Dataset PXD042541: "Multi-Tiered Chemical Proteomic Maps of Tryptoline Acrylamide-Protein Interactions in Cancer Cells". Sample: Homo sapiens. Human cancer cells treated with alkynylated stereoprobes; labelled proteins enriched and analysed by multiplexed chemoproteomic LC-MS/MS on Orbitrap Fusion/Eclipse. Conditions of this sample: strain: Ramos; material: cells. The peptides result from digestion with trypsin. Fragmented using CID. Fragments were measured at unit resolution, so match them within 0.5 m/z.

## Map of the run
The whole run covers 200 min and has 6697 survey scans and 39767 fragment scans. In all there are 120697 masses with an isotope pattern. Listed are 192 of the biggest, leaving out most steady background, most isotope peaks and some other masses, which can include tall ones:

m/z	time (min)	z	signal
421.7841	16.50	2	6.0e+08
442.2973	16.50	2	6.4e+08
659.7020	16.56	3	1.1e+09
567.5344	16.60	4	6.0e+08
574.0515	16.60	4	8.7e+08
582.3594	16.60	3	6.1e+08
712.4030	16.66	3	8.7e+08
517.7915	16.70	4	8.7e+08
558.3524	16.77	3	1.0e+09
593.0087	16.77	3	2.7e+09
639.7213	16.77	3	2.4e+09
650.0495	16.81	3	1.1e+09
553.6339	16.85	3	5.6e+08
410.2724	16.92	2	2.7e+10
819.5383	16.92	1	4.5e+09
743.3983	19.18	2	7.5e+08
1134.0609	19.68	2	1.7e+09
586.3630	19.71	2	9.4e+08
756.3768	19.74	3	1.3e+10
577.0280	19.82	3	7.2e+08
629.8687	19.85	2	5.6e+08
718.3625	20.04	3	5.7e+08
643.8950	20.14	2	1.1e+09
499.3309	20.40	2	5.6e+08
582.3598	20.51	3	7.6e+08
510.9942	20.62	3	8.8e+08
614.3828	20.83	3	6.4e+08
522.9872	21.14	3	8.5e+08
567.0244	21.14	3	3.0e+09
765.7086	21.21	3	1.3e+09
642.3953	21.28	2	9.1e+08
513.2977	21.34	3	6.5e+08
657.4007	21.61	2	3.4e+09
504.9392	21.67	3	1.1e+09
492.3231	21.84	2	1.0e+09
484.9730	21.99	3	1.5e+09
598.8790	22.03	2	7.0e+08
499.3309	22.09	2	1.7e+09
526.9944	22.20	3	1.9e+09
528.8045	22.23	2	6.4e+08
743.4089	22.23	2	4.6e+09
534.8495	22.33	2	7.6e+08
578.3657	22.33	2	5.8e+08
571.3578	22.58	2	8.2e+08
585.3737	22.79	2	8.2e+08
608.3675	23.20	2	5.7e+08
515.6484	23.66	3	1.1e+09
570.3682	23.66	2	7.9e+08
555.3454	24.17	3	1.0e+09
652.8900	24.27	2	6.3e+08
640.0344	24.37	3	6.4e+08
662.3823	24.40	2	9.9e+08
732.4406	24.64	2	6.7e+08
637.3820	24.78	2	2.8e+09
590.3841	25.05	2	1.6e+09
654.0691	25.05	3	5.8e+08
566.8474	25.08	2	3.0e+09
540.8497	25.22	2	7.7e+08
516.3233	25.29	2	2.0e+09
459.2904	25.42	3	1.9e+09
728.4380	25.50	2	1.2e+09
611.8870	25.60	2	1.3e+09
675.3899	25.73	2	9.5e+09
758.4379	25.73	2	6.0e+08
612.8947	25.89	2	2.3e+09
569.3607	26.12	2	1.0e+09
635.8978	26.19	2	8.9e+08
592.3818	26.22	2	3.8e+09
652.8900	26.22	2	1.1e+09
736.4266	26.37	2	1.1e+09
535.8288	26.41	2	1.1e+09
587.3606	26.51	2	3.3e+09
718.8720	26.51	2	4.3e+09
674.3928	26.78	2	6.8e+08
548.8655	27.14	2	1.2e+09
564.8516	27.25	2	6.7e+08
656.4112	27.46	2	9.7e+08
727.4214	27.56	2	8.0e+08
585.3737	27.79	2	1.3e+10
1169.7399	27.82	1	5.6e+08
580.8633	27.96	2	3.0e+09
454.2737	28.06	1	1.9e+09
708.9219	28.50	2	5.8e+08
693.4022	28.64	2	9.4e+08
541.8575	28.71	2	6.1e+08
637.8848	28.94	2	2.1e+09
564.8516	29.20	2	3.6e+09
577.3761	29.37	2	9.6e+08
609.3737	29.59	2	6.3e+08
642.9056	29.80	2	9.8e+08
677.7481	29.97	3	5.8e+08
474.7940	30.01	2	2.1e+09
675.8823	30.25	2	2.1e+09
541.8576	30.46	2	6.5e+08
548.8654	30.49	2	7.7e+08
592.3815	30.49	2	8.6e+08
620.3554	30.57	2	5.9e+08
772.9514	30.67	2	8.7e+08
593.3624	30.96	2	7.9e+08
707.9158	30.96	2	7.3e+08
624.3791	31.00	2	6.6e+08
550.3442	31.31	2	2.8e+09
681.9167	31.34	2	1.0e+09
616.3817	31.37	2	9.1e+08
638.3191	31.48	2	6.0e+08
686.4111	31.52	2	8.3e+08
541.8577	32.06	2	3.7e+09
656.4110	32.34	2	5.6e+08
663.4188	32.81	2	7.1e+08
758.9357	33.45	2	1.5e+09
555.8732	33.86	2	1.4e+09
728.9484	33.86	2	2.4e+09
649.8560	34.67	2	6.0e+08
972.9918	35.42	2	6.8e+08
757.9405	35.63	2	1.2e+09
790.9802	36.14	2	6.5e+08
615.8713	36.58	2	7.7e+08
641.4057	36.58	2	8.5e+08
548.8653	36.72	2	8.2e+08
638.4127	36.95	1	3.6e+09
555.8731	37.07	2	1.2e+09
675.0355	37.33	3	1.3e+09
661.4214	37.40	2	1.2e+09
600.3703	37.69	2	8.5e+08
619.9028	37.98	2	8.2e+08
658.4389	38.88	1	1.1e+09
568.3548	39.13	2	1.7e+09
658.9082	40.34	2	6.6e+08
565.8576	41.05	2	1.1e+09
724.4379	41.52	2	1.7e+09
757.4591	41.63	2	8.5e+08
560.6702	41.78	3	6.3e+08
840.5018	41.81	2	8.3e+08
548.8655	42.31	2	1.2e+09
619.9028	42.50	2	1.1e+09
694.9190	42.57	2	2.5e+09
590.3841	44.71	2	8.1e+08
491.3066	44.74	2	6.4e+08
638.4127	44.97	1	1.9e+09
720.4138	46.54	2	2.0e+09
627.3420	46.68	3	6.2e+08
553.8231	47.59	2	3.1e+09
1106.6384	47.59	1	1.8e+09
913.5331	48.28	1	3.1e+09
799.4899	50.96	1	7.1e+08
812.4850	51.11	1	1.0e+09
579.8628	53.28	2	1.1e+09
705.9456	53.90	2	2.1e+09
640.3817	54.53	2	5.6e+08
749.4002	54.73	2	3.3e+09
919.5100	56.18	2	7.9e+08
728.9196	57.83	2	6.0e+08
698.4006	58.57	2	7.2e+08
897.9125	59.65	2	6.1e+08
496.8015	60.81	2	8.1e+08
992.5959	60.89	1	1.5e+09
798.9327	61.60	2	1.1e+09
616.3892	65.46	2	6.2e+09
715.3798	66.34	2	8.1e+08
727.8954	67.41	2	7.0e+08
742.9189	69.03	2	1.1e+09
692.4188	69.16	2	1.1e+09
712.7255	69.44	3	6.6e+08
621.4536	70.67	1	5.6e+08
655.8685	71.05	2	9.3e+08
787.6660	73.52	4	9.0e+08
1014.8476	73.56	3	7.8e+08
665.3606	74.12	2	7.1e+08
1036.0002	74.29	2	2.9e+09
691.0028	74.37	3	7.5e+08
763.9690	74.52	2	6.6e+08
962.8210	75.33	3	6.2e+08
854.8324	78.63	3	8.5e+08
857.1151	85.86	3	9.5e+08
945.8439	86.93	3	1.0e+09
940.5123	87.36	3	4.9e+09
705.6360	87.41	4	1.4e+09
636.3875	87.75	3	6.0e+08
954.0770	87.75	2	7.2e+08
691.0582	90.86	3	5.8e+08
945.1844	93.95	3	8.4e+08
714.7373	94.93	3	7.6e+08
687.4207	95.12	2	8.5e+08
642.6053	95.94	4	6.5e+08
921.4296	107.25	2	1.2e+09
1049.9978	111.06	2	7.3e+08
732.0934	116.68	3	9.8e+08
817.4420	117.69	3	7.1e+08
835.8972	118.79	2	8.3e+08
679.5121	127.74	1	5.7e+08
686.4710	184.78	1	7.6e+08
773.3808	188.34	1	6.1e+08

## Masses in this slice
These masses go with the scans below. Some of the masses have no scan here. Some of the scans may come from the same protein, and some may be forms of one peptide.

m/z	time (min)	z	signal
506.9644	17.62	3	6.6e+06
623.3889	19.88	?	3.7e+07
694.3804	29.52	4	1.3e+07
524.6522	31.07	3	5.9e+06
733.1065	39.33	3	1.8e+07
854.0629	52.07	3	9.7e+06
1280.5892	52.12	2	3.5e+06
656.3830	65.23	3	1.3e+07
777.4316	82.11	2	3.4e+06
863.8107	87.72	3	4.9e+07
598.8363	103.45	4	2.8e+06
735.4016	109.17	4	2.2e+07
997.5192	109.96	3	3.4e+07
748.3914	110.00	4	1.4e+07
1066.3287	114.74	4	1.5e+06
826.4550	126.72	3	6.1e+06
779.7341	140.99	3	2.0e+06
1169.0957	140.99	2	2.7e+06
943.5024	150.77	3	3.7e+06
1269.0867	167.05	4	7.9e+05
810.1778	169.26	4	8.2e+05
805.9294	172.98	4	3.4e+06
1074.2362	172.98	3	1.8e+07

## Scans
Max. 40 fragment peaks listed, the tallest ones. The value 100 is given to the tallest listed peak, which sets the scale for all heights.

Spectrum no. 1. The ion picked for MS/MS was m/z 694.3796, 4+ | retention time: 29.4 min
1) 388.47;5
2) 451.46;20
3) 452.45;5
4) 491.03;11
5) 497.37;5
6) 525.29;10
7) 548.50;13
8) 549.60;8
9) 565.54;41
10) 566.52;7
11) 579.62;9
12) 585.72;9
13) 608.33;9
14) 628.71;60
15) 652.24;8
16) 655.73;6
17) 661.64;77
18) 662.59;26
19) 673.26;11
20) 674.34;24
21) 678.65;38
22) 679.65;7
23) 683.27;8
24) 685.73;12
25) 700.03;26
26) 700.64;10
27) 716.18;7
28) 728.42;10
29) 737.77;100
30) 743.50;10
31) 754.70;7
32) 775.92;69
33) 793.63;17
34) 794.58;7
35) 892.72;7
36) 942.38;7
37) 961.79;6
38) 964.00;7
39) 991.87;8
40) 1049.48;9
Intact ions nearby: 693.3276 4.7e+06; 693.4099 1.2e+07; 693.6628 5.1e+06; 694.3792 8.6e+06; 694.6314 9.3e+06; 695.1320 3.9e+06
Rank 1: (tmtpro)-AGDK(tmtpro)PHM(ox)QTYEVDLNK(tmtpro)
Match probability: 99%
From: Succinate dehydrogenase [ubiquinone] iron-sulfur subunit, mitochondrial (SDHB, P21912)
Ion assignments: b14(3+) (737.77), b12(3+) (661.64), b11(3+) (628.71), y2 (565.54), y3 (678.65), b13(3+) (700.03), y1 (451.46), y4 (793.63), b3 or y2-NH3 (548.50), b4(2+) (491.03), y13(3+) (743.50), b10(3+) (585.72), b13(2+) (1049.48), b6(2+) (608.33), b12(2+) (991.87), y2 13C (566.52), y4 13C (794.58), b11(2+) (942.38), y5 (892.72), y3 13C (679.65), y1 13C (452.45)

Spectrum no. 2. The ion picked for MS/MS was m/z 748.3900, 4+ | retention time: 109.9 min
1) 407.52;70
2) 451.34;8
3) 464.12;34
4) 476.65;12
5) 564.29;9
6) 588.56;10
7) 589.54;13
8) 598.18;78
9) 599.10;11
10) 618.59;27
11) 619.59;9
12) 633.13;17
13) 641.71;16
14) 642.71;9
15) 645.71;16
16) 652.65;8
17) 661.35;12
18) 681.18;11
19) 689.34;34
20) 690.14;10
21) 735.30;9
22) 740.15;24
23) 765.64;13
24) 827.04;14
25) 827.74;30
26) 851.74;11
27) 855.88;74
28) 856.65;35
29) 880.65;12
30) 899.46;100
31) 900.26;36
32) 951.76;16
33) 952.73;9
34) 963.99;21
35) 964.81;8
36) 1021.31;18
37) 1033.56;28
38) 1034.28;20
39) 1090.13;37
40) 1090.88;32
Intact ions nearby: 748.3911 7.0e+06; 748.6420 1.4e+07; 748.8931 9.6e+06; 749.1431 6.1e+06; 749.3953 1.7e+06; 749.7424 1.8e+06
Rank 1: (tmtpro)-LSIFDANESGFESYEALPQHK(tmtpro)
Match probability: 99%
From: DNA (cytosine-5)-methyltransferase 1 (DNMT1, P26358)
Ion assignments: y13(2+) (899.46), b8(2+) (598.18), y12(2+) (855.88), y4(2+) (407.52), y5(2+) (464.12), b3 (618.59), b6 (951.76), y8(2+) (645.71), y11(2+) (827.04), b4 (765.64), b5 (880.65), b13(2+) (851.74), y2 (588.56), b6 13C (952.73), b3 13C (619.59), y1 (451.34)

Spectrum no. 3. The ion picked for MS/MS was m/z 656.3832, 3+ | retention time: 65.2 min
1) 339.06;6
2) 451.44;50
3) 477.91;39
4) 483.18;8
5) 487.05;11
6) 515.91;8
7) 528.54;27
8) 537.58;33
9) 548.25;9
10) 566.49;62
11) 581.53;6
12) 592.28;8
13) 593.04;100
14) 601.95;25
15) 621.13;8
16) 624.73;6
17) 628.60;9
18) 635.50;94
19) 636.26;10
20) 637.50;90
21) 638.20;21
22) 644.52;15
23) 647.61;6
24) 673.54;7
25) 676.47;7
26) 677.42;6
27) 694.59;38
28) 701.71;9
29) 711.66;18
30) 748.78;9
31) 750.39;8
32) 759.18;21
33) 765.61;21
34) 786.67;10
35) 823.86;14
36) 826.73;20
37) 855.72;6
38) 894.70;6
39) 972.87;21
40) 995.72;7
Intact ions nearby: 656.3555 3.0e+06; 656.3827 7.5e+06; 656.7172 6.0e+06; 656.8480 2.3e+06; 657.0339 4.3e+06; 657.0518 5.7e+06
Rank 1: (tmtpro)-ISPALSVTEAQDK(tmtpro)
Match probability: 99%
From: Sorting nexin-19 (SNX19, Q92543)
Ion assignments: b9-H2O(2+) (593.04), b10(2+) (637.50), y2 (566.49), y1 (451.44), b7-H2O(2+) (477.91), y3 (694.59), b8(2+) (537.58), b8-H2O(2+) (528.54), b9(2+) (601.95), b12(2+) (759.18), y4 (765.61), b7 (972.87), b7(2+) (487.05), b5 (786.67), b11(2+) (701.71), b10-H2O(2+) (628.60), y7(2+) (548.25), b4 (673.54), y6 (995.72), y3-H2O (676.47), y5 (894.70), b6-H2O (855.72)

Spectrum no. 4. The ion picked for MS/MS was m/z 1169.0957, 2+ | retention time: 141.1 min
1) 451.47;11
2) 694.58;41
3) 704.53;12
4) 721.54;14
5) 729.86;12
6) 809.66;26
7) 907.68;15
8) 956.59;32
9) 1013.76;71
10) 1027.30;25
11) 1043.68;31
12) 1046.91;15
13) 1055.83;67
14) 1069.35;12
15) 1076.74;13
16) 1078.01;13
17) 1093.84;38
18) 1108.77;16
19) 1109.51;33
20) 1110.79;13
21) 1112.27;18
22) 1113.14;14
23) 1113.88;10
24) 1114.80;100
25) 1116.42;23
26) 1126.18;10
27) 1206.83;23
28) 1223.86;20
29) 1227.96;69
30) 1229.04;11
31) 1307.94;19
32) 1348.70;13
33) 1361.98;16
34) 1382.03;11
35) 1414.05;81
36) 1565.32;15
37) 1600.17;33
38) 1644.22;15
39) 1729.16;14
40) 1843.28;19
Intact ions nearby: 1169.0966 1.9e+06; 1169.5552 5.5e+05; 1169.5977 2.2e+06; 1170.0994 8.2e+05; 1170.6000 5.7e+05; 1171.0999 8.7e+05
Rank 1: NLGPINEWWITGFDGGEK(tmtpro)
Match probability: 99%
From: DNA (cytosine-5)-methyltransferase 1 (DNMT1, P26358)
Ion assignments: y8 (1114.80), y10 (1414.05), y7 (1013.76), y9 (1227.96), y16(2+) (1055.83), y4 (694.58), y11 (1600.17), y6 (956.59), y5 (809.66), y15(2+) (1027.30), b10-NH3 (1206.83), b10 (1223.86), b11-NH3 (1307.94), y13 (1843.28), y17(2+) (1112.27), b8-NH3 (907.68), y16-H2O(2+) (1046.91), b14 (1644.22), b7-NH3 (721.54), y12 (1729.16), b9 (1110.79), b12 (1382.03), y1 (451.47), y9 13C (1229.04)

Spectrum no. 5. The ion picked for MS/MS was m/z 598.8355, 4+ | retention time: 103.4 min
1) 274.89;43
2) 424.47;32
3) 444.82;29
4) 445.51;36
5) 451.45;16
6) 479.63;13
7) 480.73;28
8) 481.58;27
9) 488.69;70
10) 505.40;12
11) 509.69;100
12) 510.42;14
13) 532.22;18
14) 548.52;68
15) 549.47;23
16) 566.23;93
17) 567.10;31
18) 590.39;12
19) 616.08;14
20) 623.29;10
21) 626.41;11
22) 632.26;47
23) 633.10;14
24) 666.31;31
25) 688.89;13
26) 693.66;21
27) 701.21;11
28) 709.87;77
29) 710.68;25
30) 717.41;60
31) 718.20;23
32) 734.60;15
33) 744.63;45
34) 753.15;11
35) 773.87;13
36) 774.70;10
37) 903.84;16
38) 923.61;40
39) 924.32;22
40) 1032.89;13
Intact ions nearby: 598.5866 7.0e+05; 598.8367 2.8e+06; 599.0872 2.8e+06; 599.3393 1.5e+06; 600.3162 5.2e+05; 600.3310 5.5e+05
Rank 1: (tmtpro)-SVNEILGLAESSPNEPK(tmtpro)
Match probability: 99%
From: Caspase activity and apoptosis inhibitor 1 (CAAP1, Q9H8G2)
Ion assignments: b8(2+) (566.23), b11(2+) (709.87), y2 (548.52), y9(2+) (632.26), y2(2+) (274.89), b10(2+) (666.31), y5(2+) (444.82), y2 13C (549.47), y1 (451.45), y12(2+) (773.87), b12(2+) (753.15)

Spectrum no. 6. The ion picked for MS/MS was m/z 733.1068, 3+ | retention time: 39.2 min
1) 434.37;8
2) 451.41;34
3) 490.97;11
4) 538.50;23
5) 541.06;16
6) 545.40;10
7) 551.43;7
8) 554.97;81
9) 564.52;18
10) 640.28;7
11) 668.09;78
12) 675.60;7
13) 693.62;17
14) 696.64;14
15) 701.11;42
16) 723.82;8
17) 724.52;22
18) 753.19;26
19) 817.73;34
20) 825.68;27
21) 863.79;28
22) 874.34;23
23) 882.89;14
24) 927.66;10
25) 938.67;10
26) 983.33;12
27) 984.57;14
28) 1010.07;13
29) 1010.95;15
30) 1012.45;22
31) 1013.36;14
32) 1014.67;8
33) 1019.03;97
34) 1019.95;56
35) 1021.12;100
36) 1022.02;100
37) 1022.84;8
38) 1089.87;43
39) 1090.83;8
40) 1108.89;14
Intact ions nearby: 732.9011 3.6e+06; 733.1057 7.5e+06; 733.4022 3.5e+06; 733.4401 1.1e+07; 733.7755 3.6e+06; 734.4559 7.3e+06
Rank 1: (tmtpro)-ENK(tmtpro)QPEGLELK(tmtpro)
Match probability: 99%
From: Caspase activity and apoptosis inhibitor 1 (CAAP1, Q9H8G2)
Ion assignments: b4(2+) (554.97), b6(2+) (668.09), y7 (1089.87), b9(2+) (817.73), y1 (451.41), y5 (863.79), y9(2+) (825.68), b8(2+) (753.19), b10(2+) (874.34), y2 (564.52), y3 (693.62), y10(2+) (882.89), b7(2+) (696.64), b4 (1108.89), b3(2+) (490.97), y7(2+) (545.40), b1 (434.37), y3-H2O (675.60)

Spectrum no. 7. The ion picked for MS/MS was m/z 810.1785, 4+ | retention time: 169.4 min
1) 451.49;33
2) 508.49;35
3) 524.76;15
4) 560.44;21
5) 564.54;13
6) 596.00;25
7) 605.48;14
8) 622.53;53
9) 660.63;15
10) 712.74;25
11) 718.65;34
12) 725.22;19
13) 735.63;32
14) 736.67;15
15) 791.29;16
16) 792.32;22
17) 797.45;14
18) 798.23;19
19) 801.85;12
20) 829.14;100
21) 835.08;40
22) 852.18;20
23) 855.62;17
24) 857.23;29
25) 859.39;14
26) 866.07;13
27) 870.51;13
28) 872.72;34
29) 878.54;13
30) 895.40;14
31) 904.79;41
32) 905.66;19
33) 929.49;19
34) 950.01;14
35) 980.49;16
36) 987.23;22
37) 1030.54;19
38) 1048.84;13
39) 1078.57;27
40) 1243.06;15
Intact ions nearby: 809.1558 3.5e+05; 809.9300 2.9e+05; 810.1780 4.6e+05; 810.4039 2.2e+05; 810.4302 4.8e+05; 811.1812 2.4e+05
Rank 1: (tmtpro)-AQNSTELAAEEYTLM(ox)SIDTIINGK(tmtpro) with an M+1 precursor
Match probability: 90%
From: Glutamate--cysteine ligase catalytic subunit (GCLC, P48506)
Ion assignments: y3 (622.53), b14-H2O(2+) (904.79), y2 (508.49), y1 (451.49), y4 (735.63), b13(2+) (857.23), b15(2+) (987.23), b16(2+) or b7-H2O (1030.54), y4 13C (736.67), b10(2+) (660.63), y3-NH3 (605.48), y13(2+) (895.40), b7 (1048.84)

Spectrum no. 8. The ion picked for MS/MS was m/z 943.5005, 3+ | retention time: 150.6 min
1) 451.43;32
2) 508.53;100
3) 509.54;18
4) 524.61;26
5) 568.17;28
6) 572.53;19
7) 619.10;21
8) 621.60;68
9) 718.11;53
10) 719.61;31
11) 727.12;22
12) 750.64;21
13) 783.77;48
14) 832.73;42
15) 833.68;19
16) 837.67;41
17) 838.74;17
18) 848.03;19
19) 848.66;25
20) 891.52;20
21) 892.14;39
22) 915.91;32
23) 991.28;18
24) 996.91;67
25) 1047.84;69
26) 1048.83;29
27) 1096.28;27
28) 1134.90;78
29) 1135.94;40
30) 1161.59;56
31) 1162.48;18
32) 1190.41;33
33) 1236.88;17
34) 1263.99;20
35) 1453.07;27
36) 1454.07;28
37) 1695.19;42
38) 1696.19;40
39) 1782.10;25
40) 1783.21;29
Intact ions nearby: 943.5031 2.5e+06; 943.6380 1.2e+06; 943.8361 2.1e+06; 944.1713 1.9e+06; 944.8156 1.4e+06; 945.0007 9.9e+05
Rank 1: (tmtpro)-GPLFLC(cam)EDSELESPLSELGK(tmtpro)
Match probability: 99%
From: Sorting nexin-19 (SNX19, Q92543)
Ion assignments: y2 (508.53), y8 (1134.90), y7 (1047.84), y3 (621.60), b15(2+) (996.91), b10-H2O(2+) (718.11), b11(2+) (783.77), b5 (832.73), y5 (837.67), y8 13C (1135.94), y1 (451.43), b4 (719.61), y7 13C (1048.83), b13 13C (1783.21), y8(2+) (568.17), b10 13C (1454.07), b10 (1453.07), y7(2+) (524.61), b13 (1782.10), b10(2+) (727.12), y4 (750.64), b8(2+) (619.10), b13(2+) (891.52), y9 (1263.99), b5 13C (833.68), b12(2+) (848.03), b3 (572.53), y2 13C (509.54), y5 13C (838.74), b8 (1236.88)

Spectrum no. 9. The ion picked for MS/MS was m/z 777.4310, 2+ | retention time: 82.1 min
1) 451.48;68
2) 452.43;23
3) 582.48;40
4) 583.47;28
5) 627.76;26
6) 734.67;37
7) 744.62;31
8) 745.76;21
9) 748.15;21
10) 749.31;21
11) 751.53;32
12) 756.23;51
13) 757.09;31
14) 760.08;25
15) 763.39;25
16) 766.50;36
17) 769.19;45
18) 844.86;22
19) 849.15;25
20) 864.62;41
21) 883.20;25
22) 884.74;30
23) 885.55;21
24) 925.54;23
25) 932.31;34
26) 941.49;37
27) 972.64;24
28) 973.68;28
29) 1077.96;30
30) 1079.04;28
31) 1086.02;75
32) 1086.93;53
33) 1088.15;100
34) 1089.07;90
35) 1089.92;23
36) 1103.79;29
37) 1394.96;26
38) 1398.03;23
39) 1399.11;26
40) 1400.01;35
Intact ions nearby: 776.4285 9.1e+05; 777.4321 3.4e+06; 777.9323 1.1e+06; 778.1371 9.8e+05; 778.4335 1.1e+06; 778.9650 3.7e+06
Rank 1: (tmtpro)-FYEIDMK(tmtpro)
Match probability: 90%
From: Citron Rho-interacting kinase (CIT, O14578)
Ion assignments: y1 (451.48), y2 (582.48), b3 (744.62), b6 (1103.79), b5 (972.64)

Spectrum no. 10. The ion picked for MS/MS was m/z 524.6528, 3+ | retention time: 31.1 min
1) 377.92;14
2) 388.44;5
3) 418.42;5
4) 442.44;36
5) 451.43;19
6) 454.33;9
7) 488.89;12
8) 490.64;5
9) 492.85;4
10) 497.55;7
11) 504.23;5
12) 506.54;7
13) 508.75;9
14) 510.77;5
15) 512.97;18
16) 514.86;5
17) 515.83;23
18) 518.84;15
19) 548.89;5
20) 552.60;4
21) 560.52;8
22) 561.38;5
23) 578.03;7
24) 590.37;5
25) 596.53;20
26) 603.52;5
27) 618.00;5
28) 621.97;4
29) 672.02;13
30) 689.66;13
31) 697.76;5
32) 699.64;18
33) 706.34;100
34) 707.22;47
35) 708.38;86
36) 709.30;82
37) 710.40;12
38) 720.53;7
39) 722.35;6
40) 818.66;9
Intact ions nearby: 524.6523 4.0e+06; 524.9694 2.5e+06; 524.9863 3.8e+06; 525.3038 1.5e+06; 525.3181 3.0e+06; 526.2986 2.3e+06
Rank 1: (tmtpro)-LAAEEFK(tmtpro)R
Match probability: 95%
From: Citron Rho-interacting kinase (CIT, O14578)
Ion assignments: y4(2+) (442.44), b7(2+) (699.64), parent-H2O(3+) (518.84), y3(2+) (377.92), b4 (689.66), b5 (818.66), b3 (560.52), y7(2+) (578.03), b1 (418.42)

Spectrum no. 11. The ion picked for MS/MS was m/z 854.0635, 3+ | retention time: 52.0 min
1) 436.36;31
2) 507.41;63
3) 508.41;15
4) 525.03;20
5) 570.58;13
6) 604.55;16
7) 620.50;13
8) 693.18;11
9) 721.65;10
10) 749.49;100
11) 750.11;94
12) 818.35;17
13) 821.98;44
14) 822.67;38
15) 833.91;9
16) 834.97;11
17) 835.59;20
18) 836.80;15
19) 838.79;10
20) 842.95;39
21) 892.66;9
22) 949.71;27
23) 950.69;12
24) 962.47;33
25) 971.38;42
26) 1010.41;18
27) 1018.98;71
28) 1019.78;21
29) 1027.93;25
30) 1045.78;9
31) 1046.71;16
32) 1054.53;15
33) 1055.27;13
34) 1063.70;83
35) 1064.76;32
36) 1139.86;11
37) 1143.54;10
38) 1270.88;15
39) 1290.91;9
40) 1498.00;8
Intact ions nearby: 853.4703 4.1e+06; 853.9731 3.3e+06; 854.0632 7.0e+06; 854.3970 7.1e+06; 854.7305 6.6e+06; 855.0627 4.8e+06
Rank 1: (tmtpro)-EGIC(cam)GSC(cam)AMNINGGNTLAC(cam)TR
Match probability: 99%
From: Succinate dehydrogenase [ubiquinone] iron-sulfur subunit, mitochondrial (SDHB, P21912)
Ion assignments: b11(2+) (749.49), y10 (1063.70), y4 (507.41), b16(2+) (971.38), y10 13C (1064.76), y3 (436.36), y9 (949.71), b17(2+) (1027.93), y7 (835.59), b3 (604.55), y4 13C (508.41), y20-H2O(2+) (1055.27), b8(2+) (570.58), y5 (620.50), y9 13C (950.69), b10(2+) (693.18), b13(2+) (834.97), y6 (721.65), y8 (892.66), y12 (1290.91)

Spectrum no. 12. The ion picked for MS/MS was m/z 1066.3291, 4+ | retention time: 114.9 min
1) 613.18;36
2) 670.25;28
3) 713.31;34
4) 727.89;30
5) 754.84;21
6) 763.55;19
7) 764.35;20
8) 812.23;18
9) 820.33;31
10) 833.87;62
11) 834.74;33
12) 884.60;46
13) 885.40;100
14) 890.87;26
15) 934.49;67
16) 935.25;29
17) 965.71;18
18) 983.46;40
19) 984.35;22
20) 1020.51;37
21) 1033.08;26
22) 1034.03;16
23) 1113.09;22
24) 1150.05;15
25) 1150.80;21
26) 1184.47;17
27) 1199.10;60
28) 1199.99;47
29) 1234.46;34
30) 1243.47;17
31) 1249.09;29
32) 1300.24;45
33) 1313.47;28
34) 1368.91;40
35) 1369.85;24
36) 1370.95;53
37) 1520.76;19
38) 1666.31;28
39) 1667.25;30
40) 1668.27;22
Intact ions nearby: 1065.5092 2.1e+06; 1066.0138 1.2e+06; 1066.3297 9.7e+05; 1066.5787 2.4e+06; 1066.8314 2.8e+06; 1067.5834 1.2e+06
Rank 1: (tmtpro)-K(tmtpro)VC(cam)IDAETLEVGDC(cam)VSVIPDDSSK(tmtpro)PLYLAR
Match probability: 90%
From: DNA (cytosine-5)-methyltransferase 1 (DNMT1, P26358)
Ion assignments: b11(2+) (934.49), y19(2+) (1199.10), b10(2+) (884.60), y15(2+) (983.46), b13(2+) (1020.51), b5(2+) (613.18), b7(2+) (713.31), b9(2+) (820.33), y9(2+) (670.25), y16(2+) (1033.08), y17(2+) (1113.09), b8(2+) (763.55), b16-H2O(2+) or b16-NH3(2+) (1184.47), b15(2+) (1150.05)

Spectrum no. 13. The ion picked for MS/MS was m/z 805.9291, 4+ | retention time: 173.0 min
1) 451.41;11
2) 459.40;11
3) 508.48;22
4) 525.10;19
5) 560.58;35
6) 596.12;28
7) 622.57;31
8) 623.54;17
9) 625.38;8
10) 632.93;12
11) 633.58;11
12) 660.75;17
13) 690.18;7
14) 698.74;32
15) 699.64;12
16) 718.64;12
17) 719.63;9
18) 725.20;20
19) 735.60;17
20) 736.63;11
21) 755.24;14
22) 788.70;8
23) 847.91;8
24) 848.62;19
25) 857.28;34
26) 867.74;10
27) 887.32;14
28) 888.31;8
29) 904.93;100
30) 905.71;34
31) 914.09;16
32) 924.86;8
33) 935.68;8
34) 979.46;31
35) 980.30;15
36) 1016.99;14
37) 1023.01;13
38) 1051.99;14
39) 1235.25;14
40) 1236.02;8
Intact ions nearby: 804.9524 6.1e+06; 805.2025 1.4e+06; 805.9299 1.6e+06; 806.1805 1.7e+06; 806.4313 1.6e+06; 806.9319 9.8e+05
Rank 1: (tmtpro)-AQNSTELAAEEYTLMSIDTIINGK(tmtpro)
Match probability: 90%
From: Glutamate--cysteine ligase catalytic subunit (GCLC, P48506)
Ion assignments: b14-H2O(2+) (904.93), b8(2+) (560.58), b13(2+) (857.28), y10(2+) (698.74), b15(2+) (979.46), y3 (622.57), b9(2+) (596.12), y2 (508.48), b7(2+) (525.10), y5 (848.62), y4 (735.60), y16(2+) (1051.99), y13(2+) (887.32), y11(2+) (755.24), y9(2+) (632.93), y4-NH3 (718.64), y1 (451.41), b6 (935.68), b5-H2O (788.70), b13-H2O(2+) (847.91)

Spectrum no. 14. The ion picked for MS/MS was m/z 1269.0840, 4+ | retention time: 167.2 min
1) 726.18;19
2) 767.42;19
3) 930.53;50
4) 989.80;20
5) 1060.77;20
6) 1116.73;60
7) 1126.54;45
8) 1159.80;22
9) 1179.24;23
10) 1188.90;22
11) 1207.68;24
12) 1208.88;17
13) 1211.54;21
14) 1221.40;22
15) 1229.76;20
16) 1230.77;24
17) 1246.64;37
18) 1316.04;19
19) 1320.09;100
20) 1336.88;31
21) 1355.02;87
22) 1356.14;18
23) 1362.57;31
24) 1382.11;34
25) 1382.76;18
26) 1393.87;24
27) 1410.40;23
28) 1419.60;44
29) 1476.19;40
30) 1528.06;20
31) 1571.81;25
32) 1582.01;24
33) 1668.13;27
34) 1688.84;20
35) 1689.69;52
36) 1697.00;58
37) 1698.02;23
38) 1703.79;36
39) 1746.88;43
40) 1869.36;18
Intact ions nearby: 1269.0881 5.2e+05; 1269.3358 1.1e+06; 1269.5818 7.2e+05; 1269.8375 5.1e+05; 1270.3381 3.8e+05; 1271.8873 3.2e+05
Rank 1: (tmtpro)-APSENWAM(ox)EGGMDPESLLEGDDGK(tmtpro)TYFYQ(deam)LWYDQDYAR
Match probability: 55%
Other contenders: (tmtpro)-APSENWAMEGGM(ox)DPESLLEGDDGK(tmtpro)TYFYQ(deam)LWYDQDYAR 5%
The site of the modification is ambiguous.
From: DNA (cytosine-5)-methyltransferase 1 (DNMT1, P26358), if the peptide is right
Ion assignments for the first candidate: b23(2+) or y19(2+) (1355.02), y8 (1116.73), b13 (1697.00), y25(2+) (1689.69), y7 (930.53), y20(2+) (1419.60), y26(2+) (1746.88), y21(2+) (1476.19), b9 (1336.88), y32(3+) (1362.57), b8 (1207.68), b12 (1582.01), b10 (1393.87), b13 13C (1698.02), b7 (1060.77), y9 (1229.76), b6 (989.80), y6 (767.42), b11(2+) (726.18), y29(2+) (1869.36)

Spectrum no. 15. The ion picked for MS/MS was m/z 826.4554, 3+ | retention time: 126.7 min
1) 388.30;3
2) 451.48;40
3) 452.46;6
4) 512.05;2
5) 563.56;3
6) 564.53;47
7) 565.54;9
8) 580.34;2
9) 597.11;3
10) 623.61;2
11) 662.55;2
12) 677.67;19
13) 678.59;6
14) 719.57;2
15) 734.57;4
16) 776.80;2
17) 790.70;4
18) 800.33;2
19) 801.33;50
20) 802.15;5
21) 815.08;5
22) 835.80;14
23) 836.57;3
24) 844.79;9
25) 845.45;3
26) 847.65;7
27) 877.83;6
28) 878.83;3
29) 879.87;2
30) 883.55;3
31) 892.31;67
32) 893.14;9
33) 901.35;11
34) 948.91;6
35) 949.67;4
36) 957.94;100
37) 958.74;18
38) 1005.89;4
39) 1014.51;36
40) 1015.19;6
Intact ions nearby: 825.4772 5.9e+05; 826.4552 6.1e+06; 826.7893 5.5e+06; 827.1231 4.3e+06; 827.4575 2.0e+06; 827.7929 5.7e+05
Rank 1: (tmtpro)-QDSVITDEMNYSLILK(tmtpro)
Match probability: 99%
From: Glutamate--cysteine ligase catalytic subunit (GCLC, P48506)
Ion assignments: b14(2+) (957.94), b13-H2O(2+) (892.31), b11(2+) (801.33), y2 (564.53), y1 (451.48), b15(2+) (1014.51), y3 (677.67), b12-H2O(2+) (835.80), b13(2+) (901.35), y2 13C (565.54), b12(2+) (844.79), b5 (847.65), y3 13C (678.59), y5 (877.83), y1 13C (452.46), b4 (734.57), y4 (790.70), y5 13C (878.83), b8(2+) (597.11), b9(2+) (662.55), b10(2+) (719.57)

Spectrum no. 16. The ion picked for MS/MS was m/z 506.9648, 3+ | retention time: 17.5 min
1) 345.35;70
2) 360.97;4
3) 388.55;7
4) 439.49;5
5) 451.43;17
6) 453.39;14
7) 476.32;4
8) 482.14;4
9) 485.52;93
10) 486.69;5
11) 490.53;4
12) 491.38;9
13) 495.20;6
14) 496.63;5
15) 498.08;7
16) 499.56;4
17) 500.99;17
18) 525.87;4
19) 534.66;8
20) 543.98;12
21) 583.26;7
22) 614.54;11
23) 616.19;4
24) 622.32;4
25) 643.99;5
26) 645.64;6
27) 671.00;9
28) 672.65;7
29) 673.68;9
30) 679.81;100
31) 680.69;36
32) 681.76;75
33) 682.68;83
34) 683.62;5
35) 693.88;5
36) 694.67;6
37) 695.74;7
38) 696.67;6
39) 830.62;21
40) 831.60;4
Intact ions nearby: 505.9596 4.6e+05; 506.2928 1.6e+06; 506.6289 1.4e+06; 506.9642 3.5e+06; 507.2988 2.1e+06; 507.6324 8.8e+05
Rank 1: (tmtpro)-RLDSEYK(tmtpro)
Match probability: 98%
From: Transmembrane protein 19 (TMEM19, Q96HH6)
Ion assignments: b3(2+) (345.35), y4 (830.62), y1 (451.43), b5(2+) (453.39), y2 (614.54), b6(2+) (534.66), y4 13C (831.60)

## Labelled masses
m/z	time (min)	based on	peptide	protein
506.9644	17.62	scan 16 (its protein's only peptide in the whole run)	(tmtpro)-RLDSEYK(tmtpro)	TMEM19 (rests on one peptide)
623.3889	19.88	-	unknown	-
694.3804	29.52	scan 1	(tmtpro)-AGDK(tmtpro)PHM(ox)QTYEVDLNK(tmtpro)	SDHB
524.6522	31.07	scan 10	(tmtpro)-LAAEEFK(tmtpro)R	CIT
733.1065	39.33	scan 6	(tmtpro)-ENK(tmtpro)QPEGLELK(tmtpro)	CAAP1
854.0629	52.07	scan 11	(tmtpro)-EGIC(cam)GSC(cam)AMNINGGNTLAC(cam)TR	SDHB
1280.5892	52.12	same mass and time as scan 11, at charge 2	(tmtpro)-EGIC(cam)GSC(cam)AMNINGGNTLAC(cam)TR	SDHB
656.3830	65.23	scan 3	(tmtpro)-ISPALSVTEAQDK(tmtpro)	SNX19
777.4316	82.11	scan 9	(tmtpro)-FYEIDMK(tmtpro)	CIT
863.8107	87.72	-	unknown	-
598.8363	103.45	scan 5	(tmtpro)-SVNEILGLAESSPNEPK(tmtpro)	CAAP1
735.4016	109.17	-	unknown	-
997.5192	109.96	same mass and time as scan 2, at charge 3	(tmtpro)-LSIFDANESGFESYEALPQHK(tmtpro)	DNMT1
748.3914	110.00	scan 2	(tmtpro)-LSIFDANESGFESYEALPQHK(tmtpro)	DNMT1
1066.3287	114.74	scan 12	(tmtpro)-K(tmtpro)VC(cam)IDAETLEVGDC(cam)VSVIPDDSSK(tmtpro)PLYLAR	DNMT1
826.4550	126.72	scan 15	(tmtpro)-QDSVITDEMNYSLILK(tmtpro)	GCLC
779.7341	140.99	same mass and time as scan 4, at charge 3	NLGPINEWWITGFDGGEK(tmtpro)	DNMT1
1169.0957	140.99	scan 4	NLGPINEWWITGFDGGEK(tmtpro)	DNMT1
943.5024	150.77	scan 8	(tmtpro)-GPLFLC(cam)EDSELESPLSELGK(tmtpro)	SNX19
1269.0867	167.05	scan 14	(tmtpro)-APSENWAM(ox)EGGMDPESLLEGDDGK(tmtpro)TYFYQ(deam)LWYDQDYAR (uncertain)	DNMT1, if the peptide is right
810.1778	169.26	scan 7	(tmtpro)-AQNSTELAAEEYTLM(ox)SIDTIINGK(tmtpro) with an M+1 precursor	GCLC
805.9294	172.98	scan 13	(tmtpro)-AQNSTELAAEEYTLMSIDTIINGK(tmtpro)	GCLC
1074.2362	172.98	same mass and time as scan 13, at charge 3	(tmtpro)-AQNSTELAAEEYTLMSIDTIINGK(tmtpro)	GCLC

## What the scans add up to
- Scans 1 and 11: 2 peptides of Succinate dehydrogenase [ubiquinone] iron-sulfur subunit, mitochondrial (SDHB, P21912). These scans cover residues 52-67 and 95-115 of its 280 residues.
- Scans 2, 4 and 12: 3 peptides of DNA (cytosine-5)-methyltransferase 1 (DNMT1, P26358). These scans cover residues 386-406, 457-474 and 749-778 of its 1616 residues. Scan 14 may belong here too.
- Scans 3 and 8: 2 peptides of Sorting nexin-19 (SNX19, Q92543). These scans cover residues 363-382 and 732-744 of its 992 residues.
- Scans 5 and 6: 2 peptides of Caspase activity and apoptosis inhibitor 1 (CAAP1, Q9H8G2). These scans cover residues 235-245 and 301-317 of its 361 residues.
- Scans 7, 13 and 15: 2 peptides of Glutamate--cysteine ligase catalytic subunit (GCLC, P48506). These scans cover residues 504-527 and 589-604 of its 637 residues.
- Scans 9 and 10: 2 peptides of Citron Rho-interacting kinase (CIT, O14578). These scans cover residues 594-601 and 1751-1757 of its 2027 residues.